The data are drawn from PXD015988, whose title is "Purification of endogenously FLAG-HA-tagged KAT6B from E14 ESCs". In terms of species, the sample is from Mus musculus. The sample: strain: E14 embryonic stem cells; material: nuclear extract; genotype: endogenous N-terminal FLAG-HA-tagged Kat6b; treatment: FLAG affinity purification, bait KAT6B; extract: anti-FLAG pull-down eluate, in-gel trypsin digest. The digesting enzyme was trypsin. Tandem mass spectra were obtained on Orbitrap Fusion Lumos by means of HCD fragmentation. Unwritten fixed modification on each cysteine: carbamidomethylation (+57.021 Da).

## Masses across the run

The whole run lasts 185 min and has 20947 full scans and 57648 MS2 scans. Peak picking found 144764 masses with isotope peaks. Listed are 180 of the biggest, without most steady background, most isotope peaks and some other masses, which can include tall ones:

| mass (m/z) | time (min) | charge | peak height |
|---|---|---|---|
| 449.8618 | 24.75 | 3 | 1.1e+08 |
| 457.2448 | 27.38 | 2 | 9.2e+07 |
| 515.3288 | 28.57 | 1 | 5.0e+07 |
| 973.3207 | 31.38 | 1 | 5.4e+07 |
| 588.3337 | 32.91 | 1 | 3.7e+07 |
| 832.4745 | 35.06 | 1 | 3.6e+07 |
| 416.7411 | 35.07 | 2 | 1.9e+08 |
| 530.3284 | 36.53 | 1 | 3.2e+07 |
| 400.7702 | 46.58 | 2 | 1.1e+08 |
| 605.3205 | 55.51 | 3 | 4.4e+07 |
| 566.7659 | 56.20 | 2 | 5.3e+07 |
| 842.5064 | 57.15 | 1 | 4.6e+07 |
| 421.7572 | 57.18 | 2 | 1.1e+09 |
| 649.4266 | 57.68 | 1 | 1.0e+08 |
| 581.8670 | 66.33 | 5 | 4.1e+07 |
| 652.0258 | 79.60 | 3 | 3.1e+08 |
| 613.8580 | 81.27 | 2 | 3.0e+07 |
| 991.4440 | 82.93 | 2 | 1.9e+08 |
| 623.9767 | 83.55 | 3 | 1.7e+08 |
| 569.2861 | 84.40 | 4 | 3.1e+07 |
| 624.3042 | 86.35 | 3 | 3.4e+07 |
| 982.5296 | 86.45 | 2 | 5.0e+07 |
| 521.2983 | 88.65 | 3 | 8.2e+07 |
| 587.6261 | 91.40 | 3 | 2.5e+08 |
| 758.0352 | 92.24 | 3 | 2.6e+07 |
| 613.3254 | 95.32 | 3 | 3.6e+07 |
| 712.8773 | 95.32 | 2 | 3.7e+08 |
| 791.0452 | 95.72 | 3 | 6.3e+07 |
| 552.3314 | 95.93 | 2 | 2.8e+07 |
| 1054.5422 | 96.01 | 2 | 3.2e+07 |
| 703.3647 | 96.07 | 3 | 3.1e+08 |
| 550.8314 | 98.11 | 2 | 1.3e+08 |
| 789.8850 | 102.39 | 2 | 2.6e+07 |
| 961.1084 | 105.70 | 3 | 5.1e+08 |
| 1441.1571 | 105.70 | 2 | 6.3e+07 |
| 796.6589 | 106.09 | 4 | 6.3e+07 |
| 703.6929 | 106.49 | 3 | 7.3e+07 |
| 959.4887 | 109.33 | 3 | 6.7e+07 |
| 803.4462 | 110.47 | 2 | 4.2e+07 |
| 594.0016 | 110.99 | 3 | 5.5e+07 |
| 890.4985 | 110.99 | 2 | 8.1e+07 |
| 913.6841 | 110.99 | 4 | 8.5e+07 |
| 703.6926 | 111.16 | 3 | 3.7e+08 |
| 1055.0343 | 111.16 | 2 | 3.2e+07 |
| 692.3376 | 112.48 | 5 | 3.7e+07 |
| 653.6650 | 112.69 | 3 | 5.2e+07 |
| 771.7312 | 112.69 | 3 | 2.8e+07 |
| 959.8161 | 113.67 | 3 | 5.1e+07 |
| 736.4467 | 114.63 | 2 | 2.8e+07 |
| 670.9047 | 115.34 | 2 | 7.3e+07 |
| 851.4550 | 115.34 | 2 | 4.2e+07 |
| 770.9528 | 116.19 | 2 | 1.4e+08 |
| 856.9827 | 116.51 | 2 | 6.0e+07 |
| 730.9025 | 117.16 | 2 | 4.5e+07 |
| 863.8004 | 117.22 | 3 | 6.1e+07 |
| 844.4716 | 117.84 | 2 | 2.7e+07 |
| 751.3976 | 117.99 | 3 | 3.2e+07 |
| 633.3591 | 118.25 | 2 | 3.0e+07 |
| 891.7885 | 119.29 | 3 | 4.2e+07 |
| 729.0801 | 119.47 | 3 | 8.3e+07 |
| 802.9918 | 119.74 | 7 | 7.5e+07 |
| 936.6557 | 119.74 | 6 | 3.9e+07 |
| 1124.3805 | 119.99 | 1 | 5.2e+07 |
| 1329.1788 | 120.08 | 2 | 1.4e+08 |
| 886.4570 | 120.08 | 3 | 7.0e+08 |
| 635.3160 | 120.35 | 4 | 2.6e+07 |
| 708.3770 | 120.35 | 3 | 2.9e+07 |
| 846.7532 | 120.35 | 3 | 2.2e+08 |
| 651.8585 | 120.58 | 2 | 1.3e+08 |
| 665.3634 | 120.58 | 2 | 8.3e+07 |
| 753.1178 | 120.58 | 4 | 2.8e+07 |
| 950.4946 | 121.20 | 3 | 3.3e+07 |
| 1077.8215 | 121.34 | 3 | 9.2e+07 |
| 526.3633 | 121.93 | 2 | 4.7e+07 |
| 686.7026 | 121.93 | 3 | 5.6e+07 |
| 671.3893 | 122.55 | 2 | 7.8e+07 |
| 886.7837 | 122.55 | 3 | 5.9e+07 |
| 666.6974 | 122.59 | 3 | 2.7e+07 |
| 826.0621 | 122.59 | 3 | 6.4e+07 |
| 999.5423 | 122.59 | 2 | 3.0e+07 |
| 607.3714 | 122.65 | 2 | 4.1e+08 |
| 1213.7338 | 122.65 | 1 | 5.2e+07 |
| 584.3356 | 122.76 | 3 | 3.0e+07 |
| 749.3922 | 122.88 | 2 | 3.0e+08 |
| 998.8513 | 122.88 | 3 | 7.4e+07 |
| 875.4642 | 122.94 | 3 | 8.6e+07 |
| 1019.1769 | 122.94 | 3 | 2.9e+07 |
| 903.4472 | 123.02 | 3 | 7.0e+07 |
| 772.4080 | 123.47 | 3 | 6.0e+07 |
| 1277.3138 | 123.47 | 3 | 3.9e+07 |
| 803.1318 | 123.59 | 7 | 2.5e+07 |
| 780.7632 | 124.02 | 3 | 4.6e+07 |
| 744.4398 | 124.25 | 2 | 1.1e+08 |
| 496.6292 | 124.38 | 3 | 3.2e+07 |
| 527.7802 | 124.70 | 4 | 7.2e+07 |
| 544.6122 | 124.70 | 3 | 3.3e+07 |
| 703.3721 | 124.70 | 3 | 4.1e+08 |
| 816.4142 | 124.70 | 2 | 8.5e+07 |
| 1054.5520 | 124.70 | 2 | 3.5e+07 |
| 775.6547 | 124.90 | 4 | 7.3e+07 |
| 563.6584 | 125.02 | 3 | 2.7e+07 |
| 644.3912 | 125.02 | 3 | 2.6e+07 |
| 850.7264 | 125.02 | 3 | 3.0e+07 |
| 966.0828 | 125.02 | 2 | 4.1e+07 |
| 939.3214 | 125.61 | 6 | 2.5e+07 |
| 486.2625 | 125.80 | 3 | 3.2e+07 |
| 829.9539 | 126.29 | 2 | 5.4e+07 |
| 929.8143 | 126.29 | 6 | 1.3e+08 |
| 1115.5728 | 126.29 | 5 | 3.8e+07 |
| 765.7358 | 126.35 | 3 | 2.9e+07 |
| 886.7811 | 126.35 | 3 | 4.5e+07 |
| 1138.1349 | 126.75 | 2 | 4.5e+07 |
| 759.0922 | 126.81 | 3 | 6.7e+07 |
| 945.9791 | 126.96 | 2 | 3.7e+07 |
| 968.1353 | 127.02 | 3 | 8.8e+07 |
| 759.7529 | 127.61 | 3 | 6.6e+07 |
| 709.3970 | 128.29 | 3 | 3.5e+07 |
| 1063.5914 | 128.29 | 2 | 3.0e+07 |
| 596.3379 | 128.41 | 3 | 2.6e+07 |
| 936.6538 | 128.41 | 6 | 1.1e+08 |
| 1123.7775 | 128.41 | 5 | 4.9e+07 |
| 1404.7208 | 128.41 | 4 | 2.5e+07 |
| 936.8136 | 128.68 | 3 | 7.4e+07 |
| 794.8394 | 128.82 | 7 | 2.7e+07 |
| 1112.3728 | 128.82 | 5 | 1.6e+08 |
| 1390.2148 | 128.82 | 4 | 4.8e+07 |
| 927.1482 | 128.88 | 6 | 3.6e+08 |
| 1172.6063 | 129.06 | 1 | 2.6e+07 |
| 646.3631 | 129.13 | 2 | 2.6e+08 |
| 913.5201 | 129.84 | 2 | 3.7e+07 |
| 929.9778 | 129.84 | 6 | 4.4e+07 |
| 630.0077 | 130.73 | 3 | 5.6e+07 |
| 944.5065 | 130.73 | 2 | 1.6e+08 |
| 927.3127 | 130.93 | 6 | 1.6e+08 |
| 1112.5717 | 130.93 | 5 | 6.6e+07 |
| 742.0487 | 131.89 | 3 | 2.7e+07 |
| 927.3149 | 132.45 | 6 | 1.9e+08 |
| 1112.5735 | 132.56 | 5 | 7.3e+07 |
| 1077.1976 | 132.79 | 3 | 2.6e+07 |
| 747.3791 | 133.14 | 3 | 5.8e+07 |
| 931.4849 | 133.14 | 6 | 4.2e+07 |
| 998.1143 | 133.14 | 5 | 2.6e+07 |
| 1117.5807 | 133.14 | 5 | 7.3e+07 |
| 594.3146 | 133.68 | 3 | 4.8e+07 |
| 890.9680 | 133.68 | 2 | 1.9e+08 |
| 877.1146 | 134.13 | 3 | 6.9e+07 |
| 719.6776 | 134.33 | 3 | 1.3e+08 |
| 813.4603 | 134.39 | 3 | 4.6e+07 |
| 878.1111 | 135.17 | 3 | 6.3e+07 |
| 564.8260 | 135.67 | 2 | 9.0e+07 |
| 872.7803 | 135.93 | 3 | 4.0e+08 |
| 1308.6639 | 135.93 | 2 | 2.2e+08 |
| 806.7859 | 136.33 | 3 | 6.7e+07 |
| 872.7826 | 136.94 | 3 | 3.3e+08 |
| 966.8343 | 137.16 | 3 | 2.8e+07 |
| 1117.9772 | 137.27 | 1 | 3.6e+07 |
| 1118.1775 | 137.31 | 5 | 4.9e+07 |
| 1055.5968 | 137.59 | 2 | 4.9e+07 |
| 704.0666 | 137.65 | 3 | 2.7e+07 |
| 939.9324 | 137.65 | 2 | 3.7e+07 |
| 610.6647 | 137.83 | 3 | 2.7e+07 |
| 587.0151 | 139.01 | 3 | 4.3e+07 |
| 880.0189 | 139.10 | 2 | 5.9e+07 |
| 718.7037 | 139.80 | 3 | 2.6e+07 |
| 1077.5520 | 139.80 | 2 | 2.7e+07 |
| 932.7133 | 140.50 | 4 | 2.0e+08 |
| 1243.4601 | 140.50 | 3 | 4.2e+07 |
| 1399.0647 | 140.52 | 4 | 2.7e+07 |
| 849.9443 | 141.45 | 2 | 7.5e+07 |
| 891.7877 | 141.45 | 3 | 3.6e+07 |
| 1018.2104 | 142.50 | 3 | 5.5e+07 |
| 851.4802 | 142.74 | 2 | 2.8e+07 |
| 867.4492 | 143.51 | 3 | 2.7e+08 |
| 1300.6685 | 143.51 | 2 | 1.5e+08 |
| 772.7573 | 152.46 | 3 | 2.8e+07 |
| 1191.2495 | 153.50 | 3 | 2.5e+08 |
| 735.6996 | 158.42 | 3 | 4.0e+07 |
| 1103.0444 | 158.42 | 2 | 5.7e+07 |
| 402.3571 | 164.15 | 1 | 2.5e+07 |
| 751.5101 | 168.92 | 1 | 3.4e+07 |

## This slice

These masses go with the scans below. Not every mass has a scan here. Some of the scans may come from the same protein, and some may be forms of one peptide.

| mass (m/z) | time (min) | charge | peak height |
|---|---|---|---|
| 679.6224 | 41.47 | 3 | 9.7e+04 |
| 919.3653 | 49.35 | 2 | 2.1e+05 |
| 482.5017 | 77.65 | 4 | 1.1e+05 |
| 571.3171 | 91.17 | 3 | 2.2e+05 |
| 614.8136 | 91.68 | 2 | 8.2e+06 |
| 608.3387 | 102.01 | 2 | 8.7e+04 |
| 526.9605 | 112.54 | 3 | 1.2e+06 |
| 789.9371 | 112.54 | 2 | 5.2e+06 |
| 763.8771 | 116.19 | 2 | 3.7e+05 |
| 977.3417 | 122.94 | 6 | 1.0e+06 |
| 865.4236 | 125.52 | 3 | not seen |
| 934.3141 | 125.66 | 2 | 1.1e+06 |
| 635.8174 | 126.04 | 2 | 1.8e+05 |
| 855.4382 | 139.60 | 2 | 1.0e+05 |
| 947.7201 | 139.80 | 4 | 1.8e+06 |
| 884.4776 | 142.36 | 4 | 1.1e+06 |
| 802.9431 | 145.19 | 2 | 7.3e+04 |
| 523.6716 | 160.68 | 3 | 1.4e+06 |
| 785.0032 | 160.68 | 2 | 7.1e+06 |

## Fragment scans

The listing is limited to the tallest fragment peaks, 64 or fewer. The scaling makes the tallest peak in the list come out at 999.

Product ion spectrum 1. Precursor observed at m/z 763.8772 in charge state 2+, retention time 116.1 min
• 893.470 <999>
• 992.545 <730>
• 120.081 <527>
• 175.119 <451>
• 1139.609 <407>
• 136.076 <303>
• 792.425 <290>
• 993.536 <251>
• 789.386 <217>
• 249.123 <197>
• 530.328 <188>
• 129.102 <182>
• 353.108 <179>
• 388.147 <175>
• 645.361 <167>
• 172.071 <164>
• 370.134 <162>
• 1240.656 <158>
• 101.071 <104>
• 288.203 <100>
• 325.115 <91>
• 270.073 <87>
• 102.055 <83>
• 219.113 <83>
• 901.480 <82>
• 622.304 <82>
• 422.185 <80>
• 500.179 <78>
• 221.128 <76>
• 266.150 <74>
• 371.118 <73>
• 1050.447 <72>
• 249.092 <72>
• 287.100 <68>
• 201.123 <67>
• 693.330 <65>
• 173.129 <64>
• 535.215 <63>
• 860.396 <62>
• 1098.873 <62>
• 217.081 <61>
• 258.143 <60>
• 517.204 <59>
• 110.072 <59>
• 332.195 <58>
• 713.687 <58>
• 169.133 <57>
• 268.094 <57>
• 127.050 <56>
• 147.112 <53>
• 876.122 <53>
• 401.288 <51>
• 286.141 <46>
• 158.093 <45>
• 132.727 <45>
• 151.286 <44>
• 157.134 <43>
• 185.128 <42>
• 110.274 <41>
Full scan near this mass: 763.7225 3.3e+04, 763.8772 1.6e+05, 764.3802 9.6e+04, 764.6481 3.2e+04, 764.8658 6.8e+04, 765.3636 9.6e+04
Interpretation: GNDTFVTFDEILR [0.99]
From: Double-strand break repair protein MRE11 (Mre11, Q61216)
Assigned peaks:
• 893.470 <999> <y7>
• 992.545 <730> <y8>
• 120.081 <527> <imm F>
• 175.119 <451> <y1>
• 1139.609 <407> <y9>
• 136.076 <303> <n/a>
• 792.425 <290> <y6>
• 993.536 <251> <n/a>
• 789.386 <217> <n/a>
• 249.123 <197> <internal TF>
• 530.328 <188> <y4>
• 129.102 <182> <n/a>
• 353.108 <179> <n/a>
• 388.147 <175> <b4>
• 645.361 <167> <y5>
• 172.071 <164> <b2>
• 370.134 <162> <b4-H2O>
• 1240.656 <158> <y10>
• 101.071 <104> <n/a>
• 288.203 <100> <y2>
• 325.115 <91> <n/a>
• 270.073 <87> <b3-NH3>
• 102.055 <83> <imm E>
• 219.113 <83> <n/a>
• 901.480 <82> <n/a>
• 622.304 <82> <n/a>
• 422.185 <80> <n/a>
• 500.179 <78> <n/a>
• 221.128 <76> <internal TF-CO>
• 266.150 <74> <n/a>
• 371.118 <73> <b4-NH3>
• 1050.447 <72> <n/a>
• 249.092 <72> <n/a>
• 287.100 <68> <b3>
• 201.123 <67> <internal VT>
• 693.330 <65> <n/a>
• 173.129 <64> <internal VT-CO>
• 535.215 <63> <b5>
• 860.396 <62> <n/a>
• 1098.873 <62> <n/a>
• 217.081 <61> <internal DT>
• 258.143 <60> <n/a>
• 517.204 <59> <b5-H2O>
• 110.072 <59> <n/a>
• 332.195 <58> <n/a>
• 713.687 <58> <n/a>
• 169.133 <57> <n/a>
• 268.094 <57> <n/a>
• 127.050 <56> <n/a>
• 147.112 <53> <n/a>
• 876.122 <53> <n/a>
• 401.288 <51> <y3>
• 286.141 <46> <n/a>
• 158.093 <45> <y1-NH3>
• 132.727 <45> <n/a>
• 151.286 <44> <n/a>
• 157.134 <43> <n/a>
• 185.128 <42> <n/a>
• 110.274 <41> <n/a>

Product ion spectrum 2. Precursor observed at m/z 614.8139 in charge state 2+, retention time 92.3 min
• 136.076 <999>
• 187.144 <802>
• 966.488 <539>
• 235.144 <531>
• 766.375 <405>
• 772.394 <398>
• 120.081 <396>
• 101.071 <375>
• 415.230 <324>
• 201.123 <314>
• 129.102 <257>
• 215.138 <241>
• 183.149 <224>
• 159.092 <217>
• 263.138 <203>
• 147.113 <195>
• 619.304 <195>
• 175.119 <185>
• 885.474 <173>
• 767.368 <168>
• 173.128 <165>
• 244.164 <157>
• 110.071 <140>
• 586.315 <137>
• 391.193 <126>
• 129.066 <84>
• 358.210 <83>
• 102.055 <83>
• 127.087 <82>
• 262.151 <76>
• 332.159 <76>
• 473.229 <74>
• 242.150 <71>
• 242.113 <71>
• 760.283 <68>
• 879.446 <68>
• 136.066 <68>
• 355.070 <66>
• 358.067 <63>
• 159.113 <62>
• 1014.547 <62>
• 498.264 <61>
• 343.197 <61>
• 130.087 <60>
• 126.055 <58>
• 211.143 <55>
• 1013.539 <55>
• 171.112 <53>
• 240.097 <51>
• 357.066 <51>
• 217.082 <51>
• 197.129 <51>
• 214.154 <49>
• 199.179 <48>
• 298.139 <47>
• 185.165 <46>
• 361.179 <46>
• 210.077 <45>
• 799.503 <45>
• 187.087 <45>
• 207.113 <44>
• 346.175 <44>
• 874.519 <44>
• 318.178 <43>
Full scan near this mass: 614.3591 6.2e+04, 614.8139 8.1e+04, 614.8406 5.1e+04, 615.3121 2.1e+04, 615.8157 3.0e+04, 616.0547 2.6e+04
Interpretation: VYSLFLDESR [0.99]
From: RuvB-like 2 (Ruvbl2, Q9WTM5)
Assigned peaks:
• 136.076 <999> <imm Y>
• 187.144 <802> <n/a>
• 966.488 <539> <y8>
• 235.144 <531> <a2>
• 766.375 <405> <y6>
• 772.394 <398> <n/a>
• 120.081 <396> <imm F>
• 101.071 <375> <n/a>
• 415.230 <324> <n/a>
• 201.123 <314> <n/a>
• 129.102 <257> <n/a>
• 215.138 <241> <n/a>
• 183.149 <224> <n/a>
• 159.092 <217> <n/a>
• 263.138 <203> <b2>
• 147.113 <195> <n/a>
• 619.304 <195> <y5>
• 175.119 <185> <y1>
• 885.474 <173> <n/a>
• 767.368 <168> <n/a>
• 173.128 <165> <n/a>
• 244.164 <157> <n/a>
• 110.071 <140> <n/a>
• 586.315 <137> <n/a>
• 391.193 <126> <y3>
• 129.066 <84> <n/a>
• 358.210 <83> <n/a>
• 102.055 <83> <imm E>
• 127.087 <82> <n/a>
• 262.151 <76> <y2>
• 332.159 <76> <b3-H2O>
• 473.229 <74> <n/a>
• 242.150 <71> <n/a>
• 242.113 <71> <n/a>
• 760.283 <68> <n/a>
• 879.446 <68> <n/a>
• 136.066 <68> <n/a>
• 355.070 <66> <n/a>
• 358.067 <63> <n/a>
• 159.113 <62> <n/a>
• 1014.547 <62> <n/a>
• 498.264 <61> <n/a>
• 343.197 <61> <n/a>
• 130.087 <60> <n/a>
• 126.055 <58> <n/a>
• 211.143 <55> <n/a>
• 1013.539 <55> <n/a>
• 171.112 <53> <n/a>
• 240.097 <51> <n/a>
• 357.066 <51> <n/a>
• 217.082 <51> <n/a>
• 197.129 <51> <n/a>
• 214.154 <49> <n/a>
• 199.179 <48> <n/a>
• 298.139 <47> <n/a>
• 185.165 <46> <n/a>
• 361.179 <46> <n/a>
• 210.077 <45> <n/a>
• 799.503 <45> <n/a>
• 187.087 <45> <n/a>
• 207.113 <44> <n/a>
• 346.175 <44> <n/a>
• 874.519 <44> <n/a>
• 318.178 <43> <n/a>

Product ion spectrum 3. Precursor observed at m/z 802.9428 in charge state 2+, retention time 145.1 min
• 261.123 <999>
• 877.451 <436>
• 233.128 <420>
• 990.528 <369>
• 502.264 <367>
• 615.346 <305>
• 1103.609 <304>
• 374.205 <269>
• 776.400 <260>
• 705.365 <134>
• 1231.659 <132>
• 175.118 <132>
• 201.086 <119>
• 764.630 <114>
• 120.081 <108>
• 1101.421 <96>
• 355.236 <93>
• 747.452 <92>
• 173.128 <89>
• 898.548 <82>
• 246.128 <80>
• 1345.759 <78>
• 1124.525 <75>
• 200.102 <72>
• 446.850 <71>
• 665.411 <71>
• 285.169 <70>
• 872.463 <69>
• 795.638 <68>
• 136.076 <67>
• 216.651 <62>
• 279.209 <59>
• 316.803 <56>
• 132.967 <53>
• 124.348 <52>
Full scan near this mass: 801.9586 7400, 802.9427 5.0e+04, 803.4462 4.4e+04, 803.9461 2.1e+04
Interpretation: [Delta:H(2)C(2)]-YAIQLITAASLVCR [0.85]
From: RuvB-like 2 (Ruvbl2, Q9WTM5)
Assigned peaks:
• 261.123 <999> <b2>
• 877.451 <436> <y8>
• 233.128 <420> <a2>
• 990.528 <369> <y9>
• 502.264 <367> <b4>
• 615.346 <305> <b5>
• 1103.609 <304> <y10>
• 374.205 <269> <b3>
• 776.400 <260> <y7>
• 705.365 <134> <y6>
• 1231.659 <132> <y11>
• 175.118 <132> <y1>
• 201.086 <119> <n/a>
• 764.630 <114> <n/a>
• 120.081 <108> <n/a>
• 1101.421 <96> <n/a>
• 355.236 <93> <n/a>
• 747.452 <92> <n/a>
• 173.128 <89> <n/a>
• 898.548 <82> <n/a>
• 246.128 <80> <n/a>
• 1345.759 <78> <n/a>
• 1124.525 <75> <n/a>
• 200.102 <72> <n/a>
• 446.850 <71> <n/a>
• 665.411 <71> <n/a>
• 285.169 <70> <n/a>
• 872.463 <69> <n/a>
• 795.638 <68> <n/a>
• 136.076 <67> <imm Y>
• 216.651 <62> <n/a>
• 279.209 <59> <n/a>
• 316.803 <56> <n/a>
• 132.967 <53> <n/a>
• 124.348 <52> <n/a>

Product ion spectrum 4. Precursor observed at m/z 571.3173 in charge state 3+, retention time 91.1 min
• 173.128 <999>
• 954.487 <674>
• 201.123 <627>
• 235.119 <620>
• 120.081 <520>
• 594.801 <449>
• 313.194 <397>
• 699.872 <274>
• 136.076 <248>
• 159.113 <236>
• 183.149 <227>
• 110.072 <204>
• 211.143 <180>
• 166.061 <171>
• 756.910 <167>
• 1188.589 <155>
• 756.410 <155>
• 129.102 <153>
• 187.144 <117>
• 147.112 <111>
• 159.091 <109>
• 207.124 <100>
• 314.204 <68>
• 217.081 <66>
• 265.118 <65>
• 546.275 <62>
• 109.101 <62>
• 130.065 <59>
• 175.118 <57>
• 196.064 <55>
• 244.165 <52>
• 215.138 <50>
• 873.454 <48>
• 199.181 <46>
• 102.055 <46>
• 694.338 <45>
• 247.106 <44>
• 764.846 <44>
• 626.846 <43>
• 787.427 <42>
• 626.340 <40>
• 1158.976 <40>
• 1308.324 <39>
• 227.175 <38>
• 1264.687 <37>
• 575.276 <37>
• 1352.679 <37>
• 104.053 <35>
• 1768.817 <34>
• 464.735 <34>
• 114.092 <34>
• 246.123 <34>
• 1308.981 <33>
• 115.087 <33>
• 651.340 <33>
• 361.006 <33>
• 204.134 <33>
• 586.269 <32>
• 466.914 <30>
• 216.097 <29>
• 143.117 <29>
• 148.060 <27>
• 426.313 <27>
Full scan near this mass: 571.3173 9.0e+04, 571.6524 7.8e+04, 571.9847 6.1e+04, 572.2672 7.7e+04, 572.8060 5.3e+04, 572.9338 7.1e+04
Interpretation: SIIPLPHPVRPEDIE [0.99]
From: N-alpha-acetyltransferase 20 (Naa20, P61600)
Assigned peaks:
• 173.128 <999> <a2>
• 954.487 <674> <y8>
• 201.123 <627> <b2>
• 235.119 <620> <internal PH>
• 120.081 <520> <n/a>
• 594.801 <449> <y10^2>
• 313.194 <397> <n/a>
• 699.872 <274> <y12^2>
• 136.076 <248> <n/a>
• 159.113 <236> <n/a>
• 183.149 <227> <internal IP-CO>
• 110.072 <204> <imm H>
• 211.143 <180> <internal IP>
• 166.061 <171> <n/a>
• 756.910 <167> <y13^2 isotope>
• 1188.589 <155> <y10>
• 756.410 <155> <y13^2>
• 129.102 <153> <n/a>
• 187.144 <117> <n/a>
• 147.112 <111> <n/a>
• 159.091 <109> <n/a>
• 207.124 <100> <internal PH-CO>
• 314.204 <68> <b3>
• 217.081 <66> <n/a>
• 265.118 <65> <n/a>
• 546.275 <62> <y9^2>
• 109.101 <62> <n/a>
• 130.065 <59> <n/a>
• 175.118 <57> <n/a>
• 196.064 <55> <n/a>
• 244.165 <52> <n/a>
• 215.138 <50> <n/a>
• 873.454 <48> <n/a>
• 199.181 <46> <internal II-CO>
• 102.055 <46> <imm E>
• 694.338 <45> <n/a>
• 247.106 <44> <n/a>
• 764.846 <44> <n/a>
• 626.846 <43> <n/a>
• 787.427 <42> <n/a>
• 626.340 <40> <n/a>
• 1158.976 <40> <n/a>
• 1308.324 <39> <n/a>
• 227.175 <38> <internal II>
• 1264.687 <37> <n/a>
• 575.276 <37> <n/a>
• 1352.679 <37> <n/a>
• 104.053 <35> <n/a>
• 1768.817 <34> <n/a>
• 464.735 <34> <n/a>
• 114.092 <34> <n/a>
• 246.123 <34> <n/a>
• 1308.981 <33> <n/a>
• 115.087 <33> <n/a>
• 651.340 <33> <y11^2>
• 361.006 <33> <n/a>
• 204.134 <33> <n/a>
• 586.269 <32> <n/a>
• 466.914 <30> <y12^3>
• 216.097 <29> <n/a>
• 143.117 <29> <n/a>
• 148.060 <27> <y1>
• 426.313 <27> <n/a>

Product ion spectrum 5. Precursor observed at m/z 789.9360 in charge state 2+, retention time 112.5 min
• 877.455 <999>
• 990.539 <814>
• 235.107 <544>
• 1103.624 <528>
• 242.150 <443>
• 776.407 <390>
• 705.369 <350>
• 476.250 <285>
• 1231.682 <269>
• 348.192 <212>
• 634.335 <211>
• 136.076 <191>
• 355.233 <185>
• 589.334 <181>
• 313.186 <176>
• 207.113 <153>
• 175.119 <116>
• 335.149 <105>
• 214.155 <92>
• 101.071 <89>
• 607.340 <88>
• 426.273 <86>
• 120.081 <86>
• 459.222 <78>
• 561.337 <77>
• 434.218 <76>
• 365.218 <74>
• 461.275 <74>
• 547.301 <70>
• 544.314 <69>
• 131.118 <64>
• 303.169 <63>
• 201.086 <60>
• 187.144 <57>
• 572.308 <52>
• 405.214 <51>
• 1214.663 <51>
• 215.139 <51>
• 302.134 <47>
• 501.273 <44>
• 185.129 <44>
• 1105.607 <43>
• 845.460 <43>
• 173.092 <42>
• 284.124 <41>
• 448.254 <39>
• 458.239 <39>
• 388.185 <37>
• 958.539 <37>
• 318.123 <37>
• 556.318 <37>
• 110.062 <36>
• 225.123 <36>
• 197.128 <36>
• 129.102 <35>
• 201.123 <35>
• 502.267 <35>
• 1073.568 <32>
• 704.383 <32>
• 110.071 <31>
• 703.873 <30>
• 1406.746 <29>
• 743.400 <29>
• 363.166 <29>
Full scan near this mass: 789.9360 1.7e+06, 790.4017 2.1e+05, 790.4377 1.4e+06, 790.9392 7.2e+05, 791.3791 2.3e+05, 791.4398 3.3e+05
Relative to scan 3, this peptide measures about 26.01 Da lighter. The peaks in common include that scan's y1, y6, y7, y8, y9, y10 and y11. Shifted by that mass: that scan's b2 to 235.107, b3 to 348.192, b4 to 476.250, b5 to 589.334.
Interpretation: YAIQLITAASLVCR [0.99]
From: RuvB-like 2 (Ruvbl2, Q9WTM5)
Assigned peaks:
• 877.455 <999> <y8>
• 990.539 <814> <y9>
• 235.107 <544> <b2>
• 1103.624 <528> <y10>
• 242.150 <443> <internal IQ>
• 776.407 <390> <y7>
• 705.369 <350> <y6>
• 476.250 <285> <b4>
• 1231.682 <269> <y11>
• 348.192 <212> <b3>
• 634.335 <211> <y5>
• 136.076 <191> <imm Y>
• 355.233 <185> <internal IQL>
• 589.334 <181> <b5>
• 313.186 <176> <internal AIQ>
• 207.113 <153> <a2>
• 175.119 <116> <y1>
• 335.149 <105> <y2>
• 214.155 <92> <internal IQ-CO>
• 101.071 <89> <imm Q>
• 607.340 <88> <y11-H2O^2>
• 426.273 <86> <internal AIQL>
• 120.081 <86> <n/a>
• 459.222 <78> <b4-NH3>
• 561.337 <77> <a5>
• 434.218 <76> <y3>
• 365.218 <74> <n/a>
• 461.275 <74> <n/a>
• 547.301 <70> <y4>
• 544.314 <69> <n/a>
• 131.118 <64> <n/a>
• 303.169 <63> <n/a>
• 201.086 <60> <n/a>
• 187.144 <57> <internal IT-CO>
• 572.308 <52> <b5-NH3>
• 405.214 <51> <n/a>
• 1214.663 <51> <y11-NH3>
• 215.139 <51> <internal IT>
• 302.134 <47> <n/a>
• 501.273 <44> <n/a>
• 185.129 <44> <internal AI>
• 1105.607 <43> <n/a>
• 845.460 <43> <n/a>
• 173.092 <42> <internal TA>
• 284.124 <41> <n/a>
• 448.254 <39> <a4>
• 458.239 <39> <b4-H2O>
• 388.185 <37> <n/a>
• 958.539 <37> <n/a>
• 318.123 <37> <y2-NH3>
• 556.318 <37> <n/a>
• 110.062 <36> <n/a>
• 225.123 <36> <n/a>
• 197.128 <36> <internal IT-H2O>
• 129.102 <35> <n/a>
• 201.123 <35> <internal SL>
• 502.267 <35> <n/a>
• 1073.568 <32> <n/a>
• 704.383 <32> <n/a>
• 110.071 <31> <n/a>
• 703.873 <30> <n/a>
• 1406.746 <29> <n/a>
• 743.400 <29> <n/a>
• 363.166 <29> <n/a>

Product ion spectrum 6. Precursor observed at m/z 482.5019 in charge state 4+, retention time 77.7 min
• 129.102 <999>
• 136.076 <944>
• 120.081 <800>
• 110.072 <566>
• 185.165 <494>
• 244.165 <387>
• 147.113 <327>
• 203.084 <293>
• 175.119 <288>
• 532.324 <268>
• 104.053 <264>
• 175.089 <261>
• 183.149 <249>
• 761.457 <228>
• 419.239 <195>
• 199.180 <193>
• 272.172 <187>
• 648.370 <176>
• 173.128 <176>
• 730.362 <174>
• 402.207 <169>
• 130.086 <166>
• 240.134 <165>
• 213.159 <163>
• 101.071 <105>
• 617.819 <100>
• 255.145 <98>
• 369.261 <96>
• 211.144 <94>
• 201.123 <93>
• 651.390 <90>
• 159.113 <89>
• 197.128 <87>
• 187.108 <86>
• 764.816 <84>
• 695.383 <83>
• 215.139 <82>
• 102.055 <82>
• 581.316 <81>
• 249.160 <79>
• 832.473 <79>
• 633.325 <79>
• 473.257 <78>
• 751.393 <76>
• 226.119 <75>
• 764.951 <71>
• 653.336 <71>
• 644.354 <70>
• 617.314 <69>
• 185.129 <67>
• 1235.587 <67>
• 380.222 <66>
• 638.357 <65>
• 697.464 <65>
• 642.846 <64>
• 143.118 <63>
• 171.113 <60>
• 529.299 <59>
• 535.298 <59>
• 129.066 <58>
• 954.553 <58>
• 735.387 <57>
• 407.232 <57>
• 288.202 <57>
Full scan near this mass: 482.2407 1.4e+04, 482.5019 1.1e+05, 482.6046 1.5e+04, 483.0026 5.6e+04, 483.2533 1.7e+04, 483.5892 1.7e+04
Interpretation: not identified

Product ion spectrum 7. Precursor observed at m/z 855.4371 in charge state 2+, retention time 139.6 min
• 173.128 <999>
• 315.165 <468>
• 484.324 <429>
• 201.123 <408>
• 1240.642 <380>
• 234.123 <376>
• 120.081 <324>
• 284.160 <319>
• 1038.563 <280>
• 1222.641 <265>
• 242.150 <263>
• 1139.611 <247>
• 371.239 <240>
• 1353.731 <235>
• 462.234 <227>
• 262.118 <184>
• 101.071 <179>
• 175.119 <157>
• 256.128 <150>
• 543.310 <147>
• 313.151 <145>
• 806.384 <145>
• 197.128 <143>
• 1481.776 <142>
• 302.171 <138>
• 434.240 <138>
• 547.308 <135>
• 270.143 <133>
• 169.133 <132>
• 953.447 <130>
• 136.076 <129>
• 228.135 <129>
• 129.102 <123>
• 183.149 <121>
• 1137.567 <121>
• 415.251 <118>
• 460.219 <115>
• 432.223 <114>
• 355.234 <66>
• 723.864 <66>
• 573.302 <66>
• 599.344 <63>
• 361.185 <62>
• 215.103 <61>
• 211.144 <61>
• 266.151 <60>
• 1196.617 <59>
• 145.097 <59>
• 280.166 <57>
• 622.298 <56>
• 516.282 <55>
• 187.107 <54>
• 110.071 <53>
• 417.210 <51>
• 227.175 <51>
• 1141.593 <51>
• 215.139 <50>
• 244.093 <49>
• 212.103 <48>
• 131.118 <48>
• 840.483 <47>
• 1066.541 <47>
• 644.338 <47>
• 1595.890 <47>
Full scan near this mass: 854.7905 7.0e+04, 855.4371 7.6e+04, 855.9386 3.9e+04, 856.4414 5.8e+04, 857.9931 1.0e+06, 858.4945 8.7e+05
Interpretation: [Delta:H(2)C(2)]-TQGFLALFSGDTGEIK [0.75]
From: RuvB-like 2 (Ruvbl2, Q9WTM5), if the peptide is right
Assigned peaks:
• 173.128 <999> <n/a>
• 315.165 <468> <n/a>
• 484.324 <429> <n/a>
• 201.123 <408> <n/a>
• 1240.642 <380> <n/a>
• 234.123 <376> <n/a>
• 120.081 <324> <imm F>
• 284.160 <319> <n/a>
• 1038.563 <280> <n/a>
• 1222.641 <265> <n/a>
• 242.150 <263> <n/a>
• 1139.611 <247> <n/a>
• 371.239 <240> <n/a>
• 1353.731 <235> <n/a>
• 462.234 <227> <n/a>
• 262.118 <184> <n/a>
• 101.071 <179> <imm Q>
• 175.119 <157> <n/a>
• 256.128 <150> <b2>
• 543.310 <147> <n/a>
• 313.151 <145> <b3>
• 806.384 <145> <y8>
• 197.128 <143> <n/a>
• 1481.776 <142> <n/a>
• 302.171 <138> <n/a>
• 434.240 <138> <n/a>
• 547.308 <135> <y5>
• 270.143 <133> <n/a>
• 169.133 <132> <n/a>
• 953.447 <130> <y9>
• 136.076 <129> <n/a>
• 228.135 <129> <a2>
• 129.102 <123> <y1-H2O>
• 183.149 <121> <n/a>
• 1137.567 <121> <y11>
• 415.251 <118> <n/a>
• 460.219 <115> <b4>
• 432.223 <114> <a4>
• 355.234 <66> <n/a>
• 723.864 <66> <n/a>
• 573.302 <66> <b5>
• 599.344 <63> <n/a>
• 361.185 <62> <n/a>
• 215.103 <61> <n/a>
• 211.144 <61> <n/a>
• 266.151 <60> <n/a>
• 1196.617 <59> <n/a>
• 145.097 <59> <n/a>
• 280.166 <57> <n/a>
• 622.298 <56> <n/a>
• 516.282 <55> <n/a>
• 187.107 <54> <n/a>
• 110.071 <53> <n/a>
• 417.210 <51> <n/a>
• 227.175 <51> <n/a>
• 1141.593 <51> <n/a>
• 215.139 <50> <n/a>
• 244.093 <49> <n/a>
• 212.103 <48> <n/a>
• 131.118 <48> <n/a>
• 840.483 <47> <n/a>
• 1066.541 <47> <y10>
• 644.338 <47> <b6>
• 1595.890 <47> <n/a>

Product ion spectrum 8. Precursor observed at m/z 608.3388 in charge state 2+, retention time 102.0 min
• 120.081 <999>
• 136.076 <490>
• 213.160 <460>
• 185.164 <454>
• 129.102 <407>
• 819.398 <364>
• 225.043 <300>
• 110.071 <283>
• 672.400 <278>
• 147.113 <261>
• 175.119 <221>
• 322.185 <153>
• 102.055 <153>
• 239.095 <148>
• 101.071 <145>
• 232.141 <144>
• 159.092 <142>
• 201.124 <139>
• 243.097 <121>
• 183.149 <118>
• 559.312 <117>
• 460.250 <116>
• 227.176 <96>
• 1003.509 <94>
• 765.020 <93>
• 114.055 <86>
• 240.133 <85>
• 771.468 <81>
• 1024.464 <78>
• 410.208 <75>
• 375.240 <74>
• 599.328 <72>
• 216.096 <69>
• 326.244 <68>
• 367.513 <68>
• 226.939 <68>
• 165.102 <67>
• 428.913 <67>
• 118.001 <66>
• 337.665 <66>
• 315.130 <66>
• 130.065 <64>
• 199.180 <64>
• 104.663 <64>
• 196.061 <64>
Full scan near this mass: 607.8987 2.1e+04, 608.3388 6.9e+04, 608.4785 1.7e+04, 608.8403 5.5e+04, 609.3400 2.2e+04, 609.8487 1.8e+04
Interpretation: VLLAPLGDDFR [0.99]
From: Alpha-mannosidase 2 (Man2a1, P27046)
Assigned peaks:
• 120.081 <999> <imm F>
• 136.076 <490> <n/a>
• 213.160 <460> <b2>
• 185.164 <454> <a2>
• 129.102 <407> <n/a>
• 819.398 <364> <y7>
• 225.043 <300> <n/a>
• 110.071 <283> <n/a>
• 672.400 <278> <n/a>
• 147.113 <261> <n/a>
• 175.119 <221> <y1>
• 322.185 <153> <y2>
• 102.055 <153> <n/a>
• 239.095 <148> <n/a>
• 101.071 <145> <n/a>
• 232.141 <144> <n/a>
• 159.092 <142> <n/a>
• 201.124 <139> <n/a>
• 243.097 <121> <n/a>
• 183.149 <118> <n/a>
• 559.312 <117> <n/a>
• 460.250 <116> <n/a>
• 227.176 <96> <n/a>
• 1003.509 <94> <n/a>
• 765.020 <93> <n/a>
• 114.055 <86> <n/a>
• 240.133 <85> <n/a>
• 771.468 <81> <n/a>
• 1024.464 <78> <n/a>
• 410.208 <75> <n/a>
• 375.240 <74> <n/a>
• 599.328 <72> <n/a>
• 216.096 <69> <n/a>
• 326.244 <68> <b3>
• 367.513 <68> <n/a>
• 226.939 <68> <n/a>
• 165.102 <67> <n/a>
• 428.913 <67> <n/a>
• 118.001 <66> <n/a>
• 337.665 <66> <n/a>
• 315.130 <66> <n/a>
• 130.065 <64> <n/a>
• 199.180 <64> <n/a>
• 104.663 <64> <n/a>
• 196.061 <64> <n/a>

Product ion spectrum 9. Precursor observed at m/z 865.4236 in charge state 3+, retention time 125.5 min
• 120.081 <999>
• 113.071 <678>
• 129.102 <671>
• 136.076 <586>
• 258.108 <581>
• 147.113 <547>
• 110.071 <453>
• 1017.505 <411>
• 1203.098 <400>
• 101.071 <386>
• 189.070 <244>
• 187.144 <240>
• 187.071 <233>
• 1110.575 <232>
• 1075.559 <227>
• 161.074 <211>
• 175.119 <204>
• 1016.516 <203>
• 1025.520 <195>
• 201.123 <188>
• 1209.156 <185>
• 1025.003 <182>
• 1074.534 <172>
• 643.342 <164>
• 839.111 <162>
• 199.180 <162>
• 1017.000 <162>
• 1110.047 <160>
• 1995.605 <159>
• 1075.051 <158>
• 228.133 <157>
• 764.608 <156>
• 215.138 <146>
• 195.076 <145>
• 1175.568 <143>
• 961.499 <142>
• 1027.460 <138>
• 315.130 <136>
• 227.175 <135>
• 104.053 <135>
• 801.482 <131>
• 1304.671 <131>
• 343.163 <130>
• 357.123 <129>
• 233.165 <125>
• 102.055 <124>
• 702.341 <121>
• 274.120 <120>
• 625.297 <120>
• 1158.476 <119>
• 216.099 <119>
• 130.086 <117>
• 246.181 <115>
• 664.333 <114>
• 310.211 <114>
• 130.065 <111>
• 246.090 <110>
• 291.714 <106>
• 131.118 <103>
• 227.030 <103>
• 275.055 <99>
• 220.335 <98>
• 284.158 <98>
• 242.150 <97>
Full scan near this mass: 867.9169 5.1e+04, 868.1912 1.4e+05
Interpretation: GMGEAVQ[Deamidated]EFVDKEEKDAIEELVK [0.60]
From: Double-strand break repair protein MRE11 (Mre11, Q61216), if the peptide is right
Assigned peaks:
• 120.081 <999> <imm F>
• 113.071 <678> <n/a>
• 129.102 <671> <y1-H2O>
• 136.076 <586> <n/a>
• 258.108 <581> <internal GEA>
• 147.113 <547> <y1>
• 110.071 <453> <n/a>
• 1017.505 <411> <n/a>
• 1203.098 <400> <n/a>
• 101.071 <386> <n/a>
• 189.070 <244> <b2>
• 187.144 <240> <n/a>
• 187.071 <233> <n/a>
• 1110.575 <232> <y19^2>
• 1075.559 <227> <y18^2 isotope>
• 161.074 <211> <a2>
• 175.119 <204> <n/a>
• 1016.516 <203> <y17-H2O^2>
• 1025.520 <195> <y17^2>
• 201.123 <188> <n/a>
• 1209.156 <185> <n/a>
• 1025.003 <182> <n/a>
• 1074.534 <172> <n/a>
• 643.342 <164> <n/a>
• 839.111 <162> <n/a>
• 199.180 <162> <n/a>
• 1017.000 <162> <y17-NH3^2>
• 1110.047 <160> <n/a>
• 1995.605 <159> <n/a>
• 1075.051 <158> <y18^2>
• 228.133 <157> <n/a>
• 764.608 <156> <n/a>
• 215.138 <146> <n/a>
• 195.076 <145> <n/a>
• 1175.568 <143> <n/a>
• 961.499 <142> <n/a>
• 1027.460 <138> <n/a>
• 315.130 <136> <n/a>
• 227.175 <135> <n/a>
• 104.053 <135> <imm M>
• 801.482 <131> <y7>
• 1304.671 <131> <n/a>
• 343.163 <130> <n/a>
• 357.123 <129> <b4-H2O>
• 233.165 <125> <n/a>
• 102.055 <124> <imm E>
• 702.341 <121> <n/a>
• 274.120 <120> <n/a>
• 625.297 <120> <n/a>
• 1158.476 <119> <n/a>
• 216.099 <119> <n/a>
• 130.086 <117> <y1-NH3>
• 246.181 <115> <y2>
• 664.333 <114> <n/a>
• 310.211 <114> <n/a>
• 130.065 <111> <n/a>
• 246.090 <110> <b3>
• 291.714 <106> <n/a>
• 131.118 <103> <n/a>
• 227.030 <103> <n/a>
• 275.055 <99> <n/a>
• 220.335 <98> <n/a>
• 284.158 <98> <n/a>
• 242.150 <97> <n/a>

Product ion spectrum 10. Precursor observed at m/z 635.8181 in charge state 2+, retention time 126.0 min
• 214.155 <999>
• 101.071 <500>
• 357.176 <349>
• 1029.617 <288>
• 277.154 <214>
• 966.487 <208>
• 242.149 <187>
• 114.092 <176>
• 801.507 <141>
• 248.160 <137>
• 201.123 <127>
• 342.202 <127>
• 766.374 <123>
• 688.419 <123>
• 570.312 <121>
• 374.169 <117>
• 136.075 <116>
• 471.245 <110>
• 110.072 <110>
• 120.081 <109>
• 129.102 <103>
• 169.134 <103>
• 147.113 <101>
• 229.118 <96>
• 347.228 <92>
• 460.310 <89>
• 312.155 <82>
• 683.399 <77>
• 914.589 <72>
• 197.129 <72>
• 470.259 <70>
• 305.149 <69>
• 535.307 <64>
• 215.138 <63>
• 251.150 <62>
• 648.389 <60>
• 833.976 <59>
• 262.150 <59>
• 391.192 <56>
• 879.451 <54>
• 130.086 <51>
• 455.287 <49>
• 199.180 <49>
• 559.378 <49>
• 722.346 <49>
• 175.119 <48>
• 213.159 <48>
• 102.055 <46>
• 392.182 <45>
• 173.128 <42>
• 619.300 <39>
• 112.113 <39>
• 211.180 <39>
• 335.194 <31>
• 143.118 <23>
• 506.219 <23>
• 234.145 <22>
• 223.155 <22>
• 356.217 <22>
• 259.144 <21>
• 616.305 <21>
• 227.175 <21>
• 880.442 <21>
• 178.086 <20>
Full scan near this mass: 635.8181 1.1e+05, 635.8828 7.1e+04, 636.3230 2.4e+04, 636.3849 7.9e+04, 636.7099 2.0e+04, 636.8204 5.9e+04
Relative to scan 2, the neutral mass is about 42.01 Da heavier. Recurring here: scan 2's y1, y2, y3, y5, y6 and y8. Shifted by that mass: that scan's b2 to 305.149.
Interpretation: [Acetyl]-VYSLFLDESR [0.85]
From: RuvB-like 2 (Ruvbl2, Q9WTM5)
Assigned peaks:
• 214.155 <999> <n/a>
• 101.071 <500> <n/a>
• 357.176 <349> <n/a>
• 1029.617 <288> <n/a>
• 277.154 <214> <a2>
• 966.487 <208> <y8>
• 242.149 <187> <n/a>
• 114.092 <176> <a1>
• 801.507 <141> <n/a>
• 248.160 <137> <n/a>
• 201.123 <127> <n/a>
• 342.202 <127> <n/a>
• 766.374 <123> <y6>
• 688.419 <123> <n/a>
• 570.312 <121> <n/a>
• 374.169 <117> <b3-H2O>
• 136.075 <116> <imm Y>
• 471.245 <110> <n/a>
• 110.072 <110> <n/a>
• 120.081 <109> <imm F>
• 129.102 <103> <n/a>
• 169.134 <103> <n/a>
• 147.113 <101> <n/a>
• 229.118 <96> <n/a>
• 347.228 <92> <n/a>
• 460.310 <89> <n/a>
• 312.155 <82> <n/a>
• 683.399 <77> <n/a>
• 914.589 <72> <n/a>
• 197.129 <72> <n/a>
• 470.259 <70> <n/a>
• 305.149 <69> <b2>
• 535.307 <64> <n/a>
• 215.138 <63> <n/a>
• 251.150 <62> <n/a>
• 648.389 <60> <n/a>
• 833.976 <59> <n/a>
• 262.150 <59> <y2>
• 391.192 <56> <y3>
• 879.451 <54> <y7>
• 130.086 <51> <n/a>
• 455.287 <49> <n/a>
• 199.180 <49> <n/a>
• 559.378 <49> <n/a>
• 722.346 <49> <n/a>
• 175.119 <48> <y1>
• 213.159 <48> <n/a>
• 102.055 <46> <imm E>
• 392.182 <45> <b3>
• 173.128 <42> <n/a>
• 619.300 <39> <y5>
• 112.113 <39> <n/a>
• 211.180 <39> <n/a>
• 335.194 <31> <n/a>
• 143.118 <23> <n/a>
• 506.219 <23> <y4>
• 234.145 <22> <n/a>
• 223.155 <22> <n/a>
• 356.217 <22> <n/a>
• 259.144 <21> <n/a>
• 616.305 <21> <n/a>
• 227.175 <21> <n/a>
• 880.442 <21> <b7>
• 178.086 <20> <n/a>

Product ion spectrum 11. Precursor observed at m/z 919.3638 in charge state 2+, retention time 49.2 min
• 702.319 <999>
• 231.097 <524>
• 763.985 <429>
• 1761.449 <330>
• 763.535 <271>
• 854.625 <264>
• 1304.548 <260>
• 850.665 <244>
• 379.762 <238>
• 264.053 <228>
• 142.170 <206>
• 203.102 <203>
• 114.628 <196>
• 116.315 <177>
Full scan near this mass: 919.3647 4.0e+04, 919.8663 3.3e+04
Interpretation: TEESAEACEEPEDDVK [0.60]
From: ATP-dependent RNA helicase DDX18 (Ddx18, Q8K363), if the peptide is right
Assigned peaks:
• 702.319 <999> <y6>
• 231.097 <524> <b2>
• 763.985 <429> <n/a>
• 1761.449 <330> <n/a>
• 763.535 <271> <n/a>
• 854.625 <264> <n/a>
• 1304.548 <260> <n/a>
• 850.665 <244> <n/a>
• 379.762 <238> <n/a>
• 264.053 <228> <n/a>
• 142.170 <206> <n/a>
• 203.102 <203> <a2>
• 114.628 <196> <n/a>
• 116.315 <177> <n/a>

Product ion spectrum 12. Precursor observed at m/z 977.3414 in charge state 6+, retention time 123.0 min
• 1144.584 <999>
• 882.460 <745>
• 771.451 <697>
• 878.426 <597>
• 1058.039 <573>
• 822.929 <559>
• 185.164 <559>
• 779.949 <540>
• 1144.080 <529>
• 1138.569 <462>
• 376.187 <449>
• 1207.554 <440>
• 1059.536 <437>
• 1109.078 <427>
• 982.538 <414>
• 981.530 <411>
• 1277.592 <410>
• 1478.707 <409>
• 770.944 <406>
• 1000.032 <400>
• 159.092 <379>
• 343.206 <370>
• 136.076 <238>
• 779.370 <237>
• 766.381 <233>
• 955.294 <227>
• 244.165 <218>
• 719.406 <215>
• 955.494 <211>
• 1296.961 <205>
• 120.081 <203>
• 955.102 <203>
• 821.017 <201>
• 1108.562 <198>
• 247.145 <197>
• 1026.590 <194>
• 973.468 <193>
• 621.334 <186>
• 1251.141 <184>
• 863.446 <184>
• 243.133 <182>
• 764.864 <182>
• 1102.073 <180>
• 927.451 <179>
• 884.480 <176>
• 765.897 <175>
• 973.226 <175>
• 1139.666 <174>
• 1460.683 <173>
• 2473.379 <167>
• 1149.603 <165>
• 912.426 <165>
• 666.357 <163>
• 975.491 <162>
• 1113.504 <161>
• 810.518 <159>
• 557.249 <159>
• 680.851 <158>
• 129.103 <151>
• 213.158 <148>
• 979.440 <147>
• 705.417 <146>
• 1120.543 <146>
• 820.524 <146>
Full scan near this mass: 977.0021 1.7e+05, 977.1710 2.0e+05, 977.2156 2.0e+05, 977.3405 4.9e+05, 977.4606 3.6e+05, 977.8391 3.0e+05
Interpretation: no reliable match

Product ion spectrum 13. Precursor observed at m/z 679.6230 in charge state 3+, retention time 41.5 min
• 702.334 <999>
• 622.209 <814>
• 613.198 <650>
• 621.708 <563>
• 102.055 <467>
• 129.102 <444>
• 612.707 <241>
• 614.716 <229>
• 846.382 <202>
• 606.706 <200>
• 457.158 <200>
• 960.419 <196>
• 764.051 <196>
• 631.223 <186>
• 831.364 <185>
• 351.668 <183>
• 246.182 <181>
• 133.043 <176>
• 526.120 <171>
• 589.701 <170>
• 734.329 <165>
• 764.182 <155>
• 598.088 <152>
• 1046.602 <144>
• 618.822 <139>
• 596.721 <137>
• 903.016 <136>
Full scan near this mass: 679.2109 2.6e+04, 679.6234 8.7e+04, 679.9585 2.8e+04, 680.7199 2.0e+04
Interpretation: AKTEESAEACEEPEDDVK [0.90]
From: ATP-dependent RNA helicase DDX18 (Ddx18, Q8K363)
Assigned peaks:
• 702.334 <999> <y6>
• 622.209 <814> <n/a>
• 613.198 <650> <n/a>
• 621.708 <563> <n/a>
• 102.055 <467> <imm E>
• 129.102 <444> <y1-H2O>
• 612.707 <241> <n/a>
• 614.716 <229> <n/a>
• 846.382 <202> <b8>
• 606.706 <200> <n/a>
• 457.158 <200> <internal PEDD>
• 960.419 <196> <y8>
• 764.051 <196> <n/a>
• 631.223 <186> <n/a>
• 831.364 <185> <y7>
• 351.668 <183> <y6^2>
• 246.182 <181> <y2>
• 133.043 <176> <imm C(cam)>
• 526.120 <171> <n/a>
• 589.701 <170> <n/a>
• 734.329 <165> <n/a>
• 764.182 <155> <n/a>
• 598.088 <152> <n/a>
• 1046.602 <144> <n/a>
• 618.822 <139> <n/a>
• 596.721 <137> <n/a>
• 903.016 <136> <n/a>

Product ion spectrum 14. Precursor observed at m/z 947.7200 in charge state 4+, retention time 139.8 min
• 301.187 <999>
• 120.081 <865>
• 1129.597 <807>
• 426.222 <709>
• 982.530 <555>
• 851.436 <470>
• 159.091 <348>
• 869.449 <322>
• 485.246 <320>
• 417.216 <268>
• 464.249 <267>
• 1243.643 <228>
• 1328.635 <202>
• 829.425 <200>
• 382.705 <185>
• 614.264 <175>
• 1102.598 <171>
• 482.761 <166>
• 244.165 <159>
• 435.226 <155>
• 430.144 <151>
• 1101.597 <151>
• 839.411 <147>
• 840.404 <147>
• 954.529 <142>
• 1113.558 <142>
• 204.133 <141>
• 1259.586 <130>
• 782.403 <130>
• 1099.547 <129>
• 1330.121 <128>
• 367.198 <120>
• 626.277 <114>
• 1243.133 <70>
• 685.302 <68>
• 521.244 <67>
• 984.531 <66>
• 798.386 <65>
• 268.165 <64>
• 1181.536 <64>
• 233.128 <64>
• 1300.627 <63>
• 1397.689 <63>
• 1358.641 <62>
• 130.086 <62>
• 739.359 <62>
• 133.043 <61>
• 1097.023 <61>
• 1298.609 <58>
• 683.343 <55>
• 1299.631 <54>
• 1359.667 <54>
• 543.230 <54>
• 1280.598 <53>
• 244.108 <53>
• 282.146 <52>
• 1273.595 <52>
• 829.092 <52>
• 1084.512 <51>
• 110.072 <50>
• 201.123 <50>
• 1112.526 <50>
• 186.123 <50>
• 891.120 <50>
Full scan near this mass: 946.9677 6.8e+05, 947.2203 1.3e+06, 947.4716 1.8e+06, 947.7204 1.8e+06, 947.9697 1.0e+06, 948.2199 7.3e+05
Interpretation: unknown

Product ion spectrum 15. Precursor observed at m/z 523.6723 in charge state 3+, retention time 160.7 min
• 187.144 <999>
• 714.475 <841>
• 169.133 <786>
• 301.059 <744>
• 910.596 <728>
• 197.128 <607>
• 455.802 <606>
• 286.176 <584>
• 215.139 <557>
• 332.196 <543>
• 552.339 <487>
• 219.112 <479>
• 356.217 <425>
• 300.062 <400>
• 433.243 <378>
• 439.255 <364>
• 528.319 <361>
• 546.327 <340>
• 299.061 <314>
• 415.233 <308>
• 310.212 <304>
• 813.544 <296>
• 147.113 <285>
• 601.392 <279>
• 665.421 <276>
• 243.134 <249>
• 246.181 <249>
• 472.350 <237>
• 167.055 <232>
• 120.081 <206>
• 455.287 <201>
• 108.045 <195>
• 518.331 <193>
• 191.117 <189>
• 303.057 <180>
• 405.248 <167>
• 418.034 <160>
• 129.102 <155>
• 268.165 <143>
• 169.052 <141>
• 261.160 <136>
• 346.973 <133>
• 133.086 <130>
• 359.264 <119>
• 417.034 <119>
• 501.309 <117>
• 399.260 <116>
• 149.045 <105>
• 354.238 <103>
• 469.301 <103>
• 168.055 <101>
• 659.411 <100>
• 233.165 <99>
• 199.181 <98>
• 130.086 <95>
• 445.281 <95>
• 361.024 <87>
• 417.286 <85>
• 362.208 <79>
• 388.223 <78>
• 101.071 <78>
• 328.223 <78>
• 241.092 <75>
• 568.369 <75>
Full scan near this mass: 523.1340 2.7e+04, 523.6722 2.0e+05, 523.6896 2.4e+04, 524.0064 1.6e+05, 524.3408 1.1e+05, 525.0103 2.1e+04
Interpretation: TLAFLIPVIELIVK [0.99]
From: ATP-dependent RNA helicase DDX18 (Ddx18, Q8K363)
Assigned peaks:
• 187.144 <999> <a2>
• 714.475 <841> <y6>
• 169.133 <786> <n/a>
• 301.059 <744> <n/a>
• 910.596 <728> <y8>
• 197.128 <607> <b2-H2O>
• 455.802 <606> <y8^2>
• 286.176 <584> <b3>
• 215.139 <557> <b2>
• 332.196 <543> <internal LAF>
• 552.339 <487> <internal PVIEL>
• 219.112 <479> <internal AF>
• 356.217 <425> <internal IEL>
• 300.062 <400> <n/a>
• 433.243 <378> <b4>
• 439.255 <364> <internal PVIE>
• 528.319 <361> <b5-H2O>
• 546.327 <340> <b5>
• 299.061 <314> <n/a>
• 415.233 <308> <b4-H2O>
• 310.212 <304> <internal IPV>
• 813.544 <296> <y7>
• 147.113 <285> <y1>
• 601.392 <279> <y5>
• 665.421 <276> <internal PVIELI>
• 243.134 <249> <internal IE>
• 246.181 <249> <y2>
• 472.350 <237> <y4>
• 167.055 <232> <n/a>
• 120.081 <206> <imm F>
• 455.287 <201> <internal VIEL>
• 108.045 <195> <n/a>
• 518.331 <193> <a5>
• 191.117 <189> <internal AF-CO>
• 303.057 <180> <n/a>
• 405.248 <167> <a4>
• 418.034 <160> <n/a>
• 129.102 <155> <y1-H2O>
• 268.165 <143> <b3-H2O>
• 169.052 <141> <n/a>
• 261.160 <136> <internal FL>
• 346.973 <133> <n/a>
• 133.086 <130> <n/a>
• 359.264 <119> <y3>
• 417.034 <119> <n/a>
• 501.309 <117> <n/a>
• 399.260 <116> <n/a>
• 149.045 <105> <n/a>
• 354.238 <103> <n/a>
• 469.301 <103> <internal IELI>
• 168.055 <101> <n/a>
• 659.411 <100> <b6>
• 233.165 <99> <internal FL-CO>
• 199.181 <98> <n/a>
• 130.086 <95> <y1-NH3>
• 445.281 <95> <internal LAFL>
• 361.024 <87> <n/a>
• 417.286 <85> <n/a>
• 362.208 <79> <n/a>
• 388.223 <78> <n/a>
• 101.071 <78> <n/a>
• 328.223 <78> <n/a>
• 241.092 <75> <n/a>
• 568.369 <75> <n/a>

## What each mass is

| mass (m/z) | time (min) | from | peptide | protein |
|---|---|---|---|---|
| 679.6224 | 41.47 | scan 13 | AKTEESAEACEEPEDDVK | Ddx18 |
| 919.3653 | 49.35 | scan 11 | TEESAEACEEPEDDVK (uncertain) | Ddx18, if the peptide is right |
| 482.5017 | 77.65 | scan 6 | not assigned | - |
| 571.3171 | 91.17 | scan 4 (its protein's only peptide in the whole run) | SIIPLPHPVRPEDIE | Naa20 (rests on one peptide) |
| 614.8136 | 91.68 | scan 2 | VYSLFLDESR | Ruvbl2 |
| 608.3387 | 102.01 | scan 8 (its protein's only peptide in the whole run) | VLLAPLGDDFR | Man2a1 (rests on one peptide) |
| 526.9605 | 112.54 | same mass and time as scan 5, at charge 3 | YAIQLITAASLVCR | Ruvbl2 |
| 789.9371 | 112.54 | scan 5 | YAIQLITAASLVCR | Ruvbl2 |
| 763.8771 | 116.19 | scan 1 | GNDTFVTFDEILR | Mre11 |
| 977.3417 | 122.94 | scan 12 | not assigned | - |
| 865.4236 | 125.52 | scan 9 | GMGEAVQ[Deamidated]EFVDKEEKDAIEELVK (uncertain) | Mre11, if the peptide is right |
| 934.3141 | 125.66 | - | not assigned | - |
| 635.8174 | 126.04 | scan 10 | [Acetyl]-VYSLFLDESR | Ruvbl2 |
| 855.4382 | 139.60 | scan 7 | [Delta:H(2)C(2)]-TQGFLALFSGDTGEIK (uncertain) | Ruvbl2, if the peptide is right |
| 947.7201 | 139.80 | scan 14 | not assigned | - |
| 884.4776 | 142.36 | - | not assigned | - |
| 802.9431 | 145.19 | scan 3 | [Delta:H(2)C(2)]-YAIQLITAASLVCR | Ruvbl2 |
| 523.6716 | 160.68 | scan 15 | TLAFLIPVIELIVK | Ddx18 |
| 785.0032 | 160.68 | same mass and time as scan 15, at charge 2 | TLAFLIPVIELIVK | Ddx18 |

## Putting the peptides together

- Scans 2, 3, 5 and 10: 2 peptides of RuvB-like 2 (Ruvbl2, Q9WTM5). These scans cover residues 401-414 and 429-438 of its 463 residues. Scan 7 may belong here too.
- Scans 13 and 15: 2 peptides of ATP-dependent RNA helicase DDX18 (Ddx18, Q8K363). These scans cover residues 129-146 and 220-233 of its 660 residues. Scan 11 may belong here too.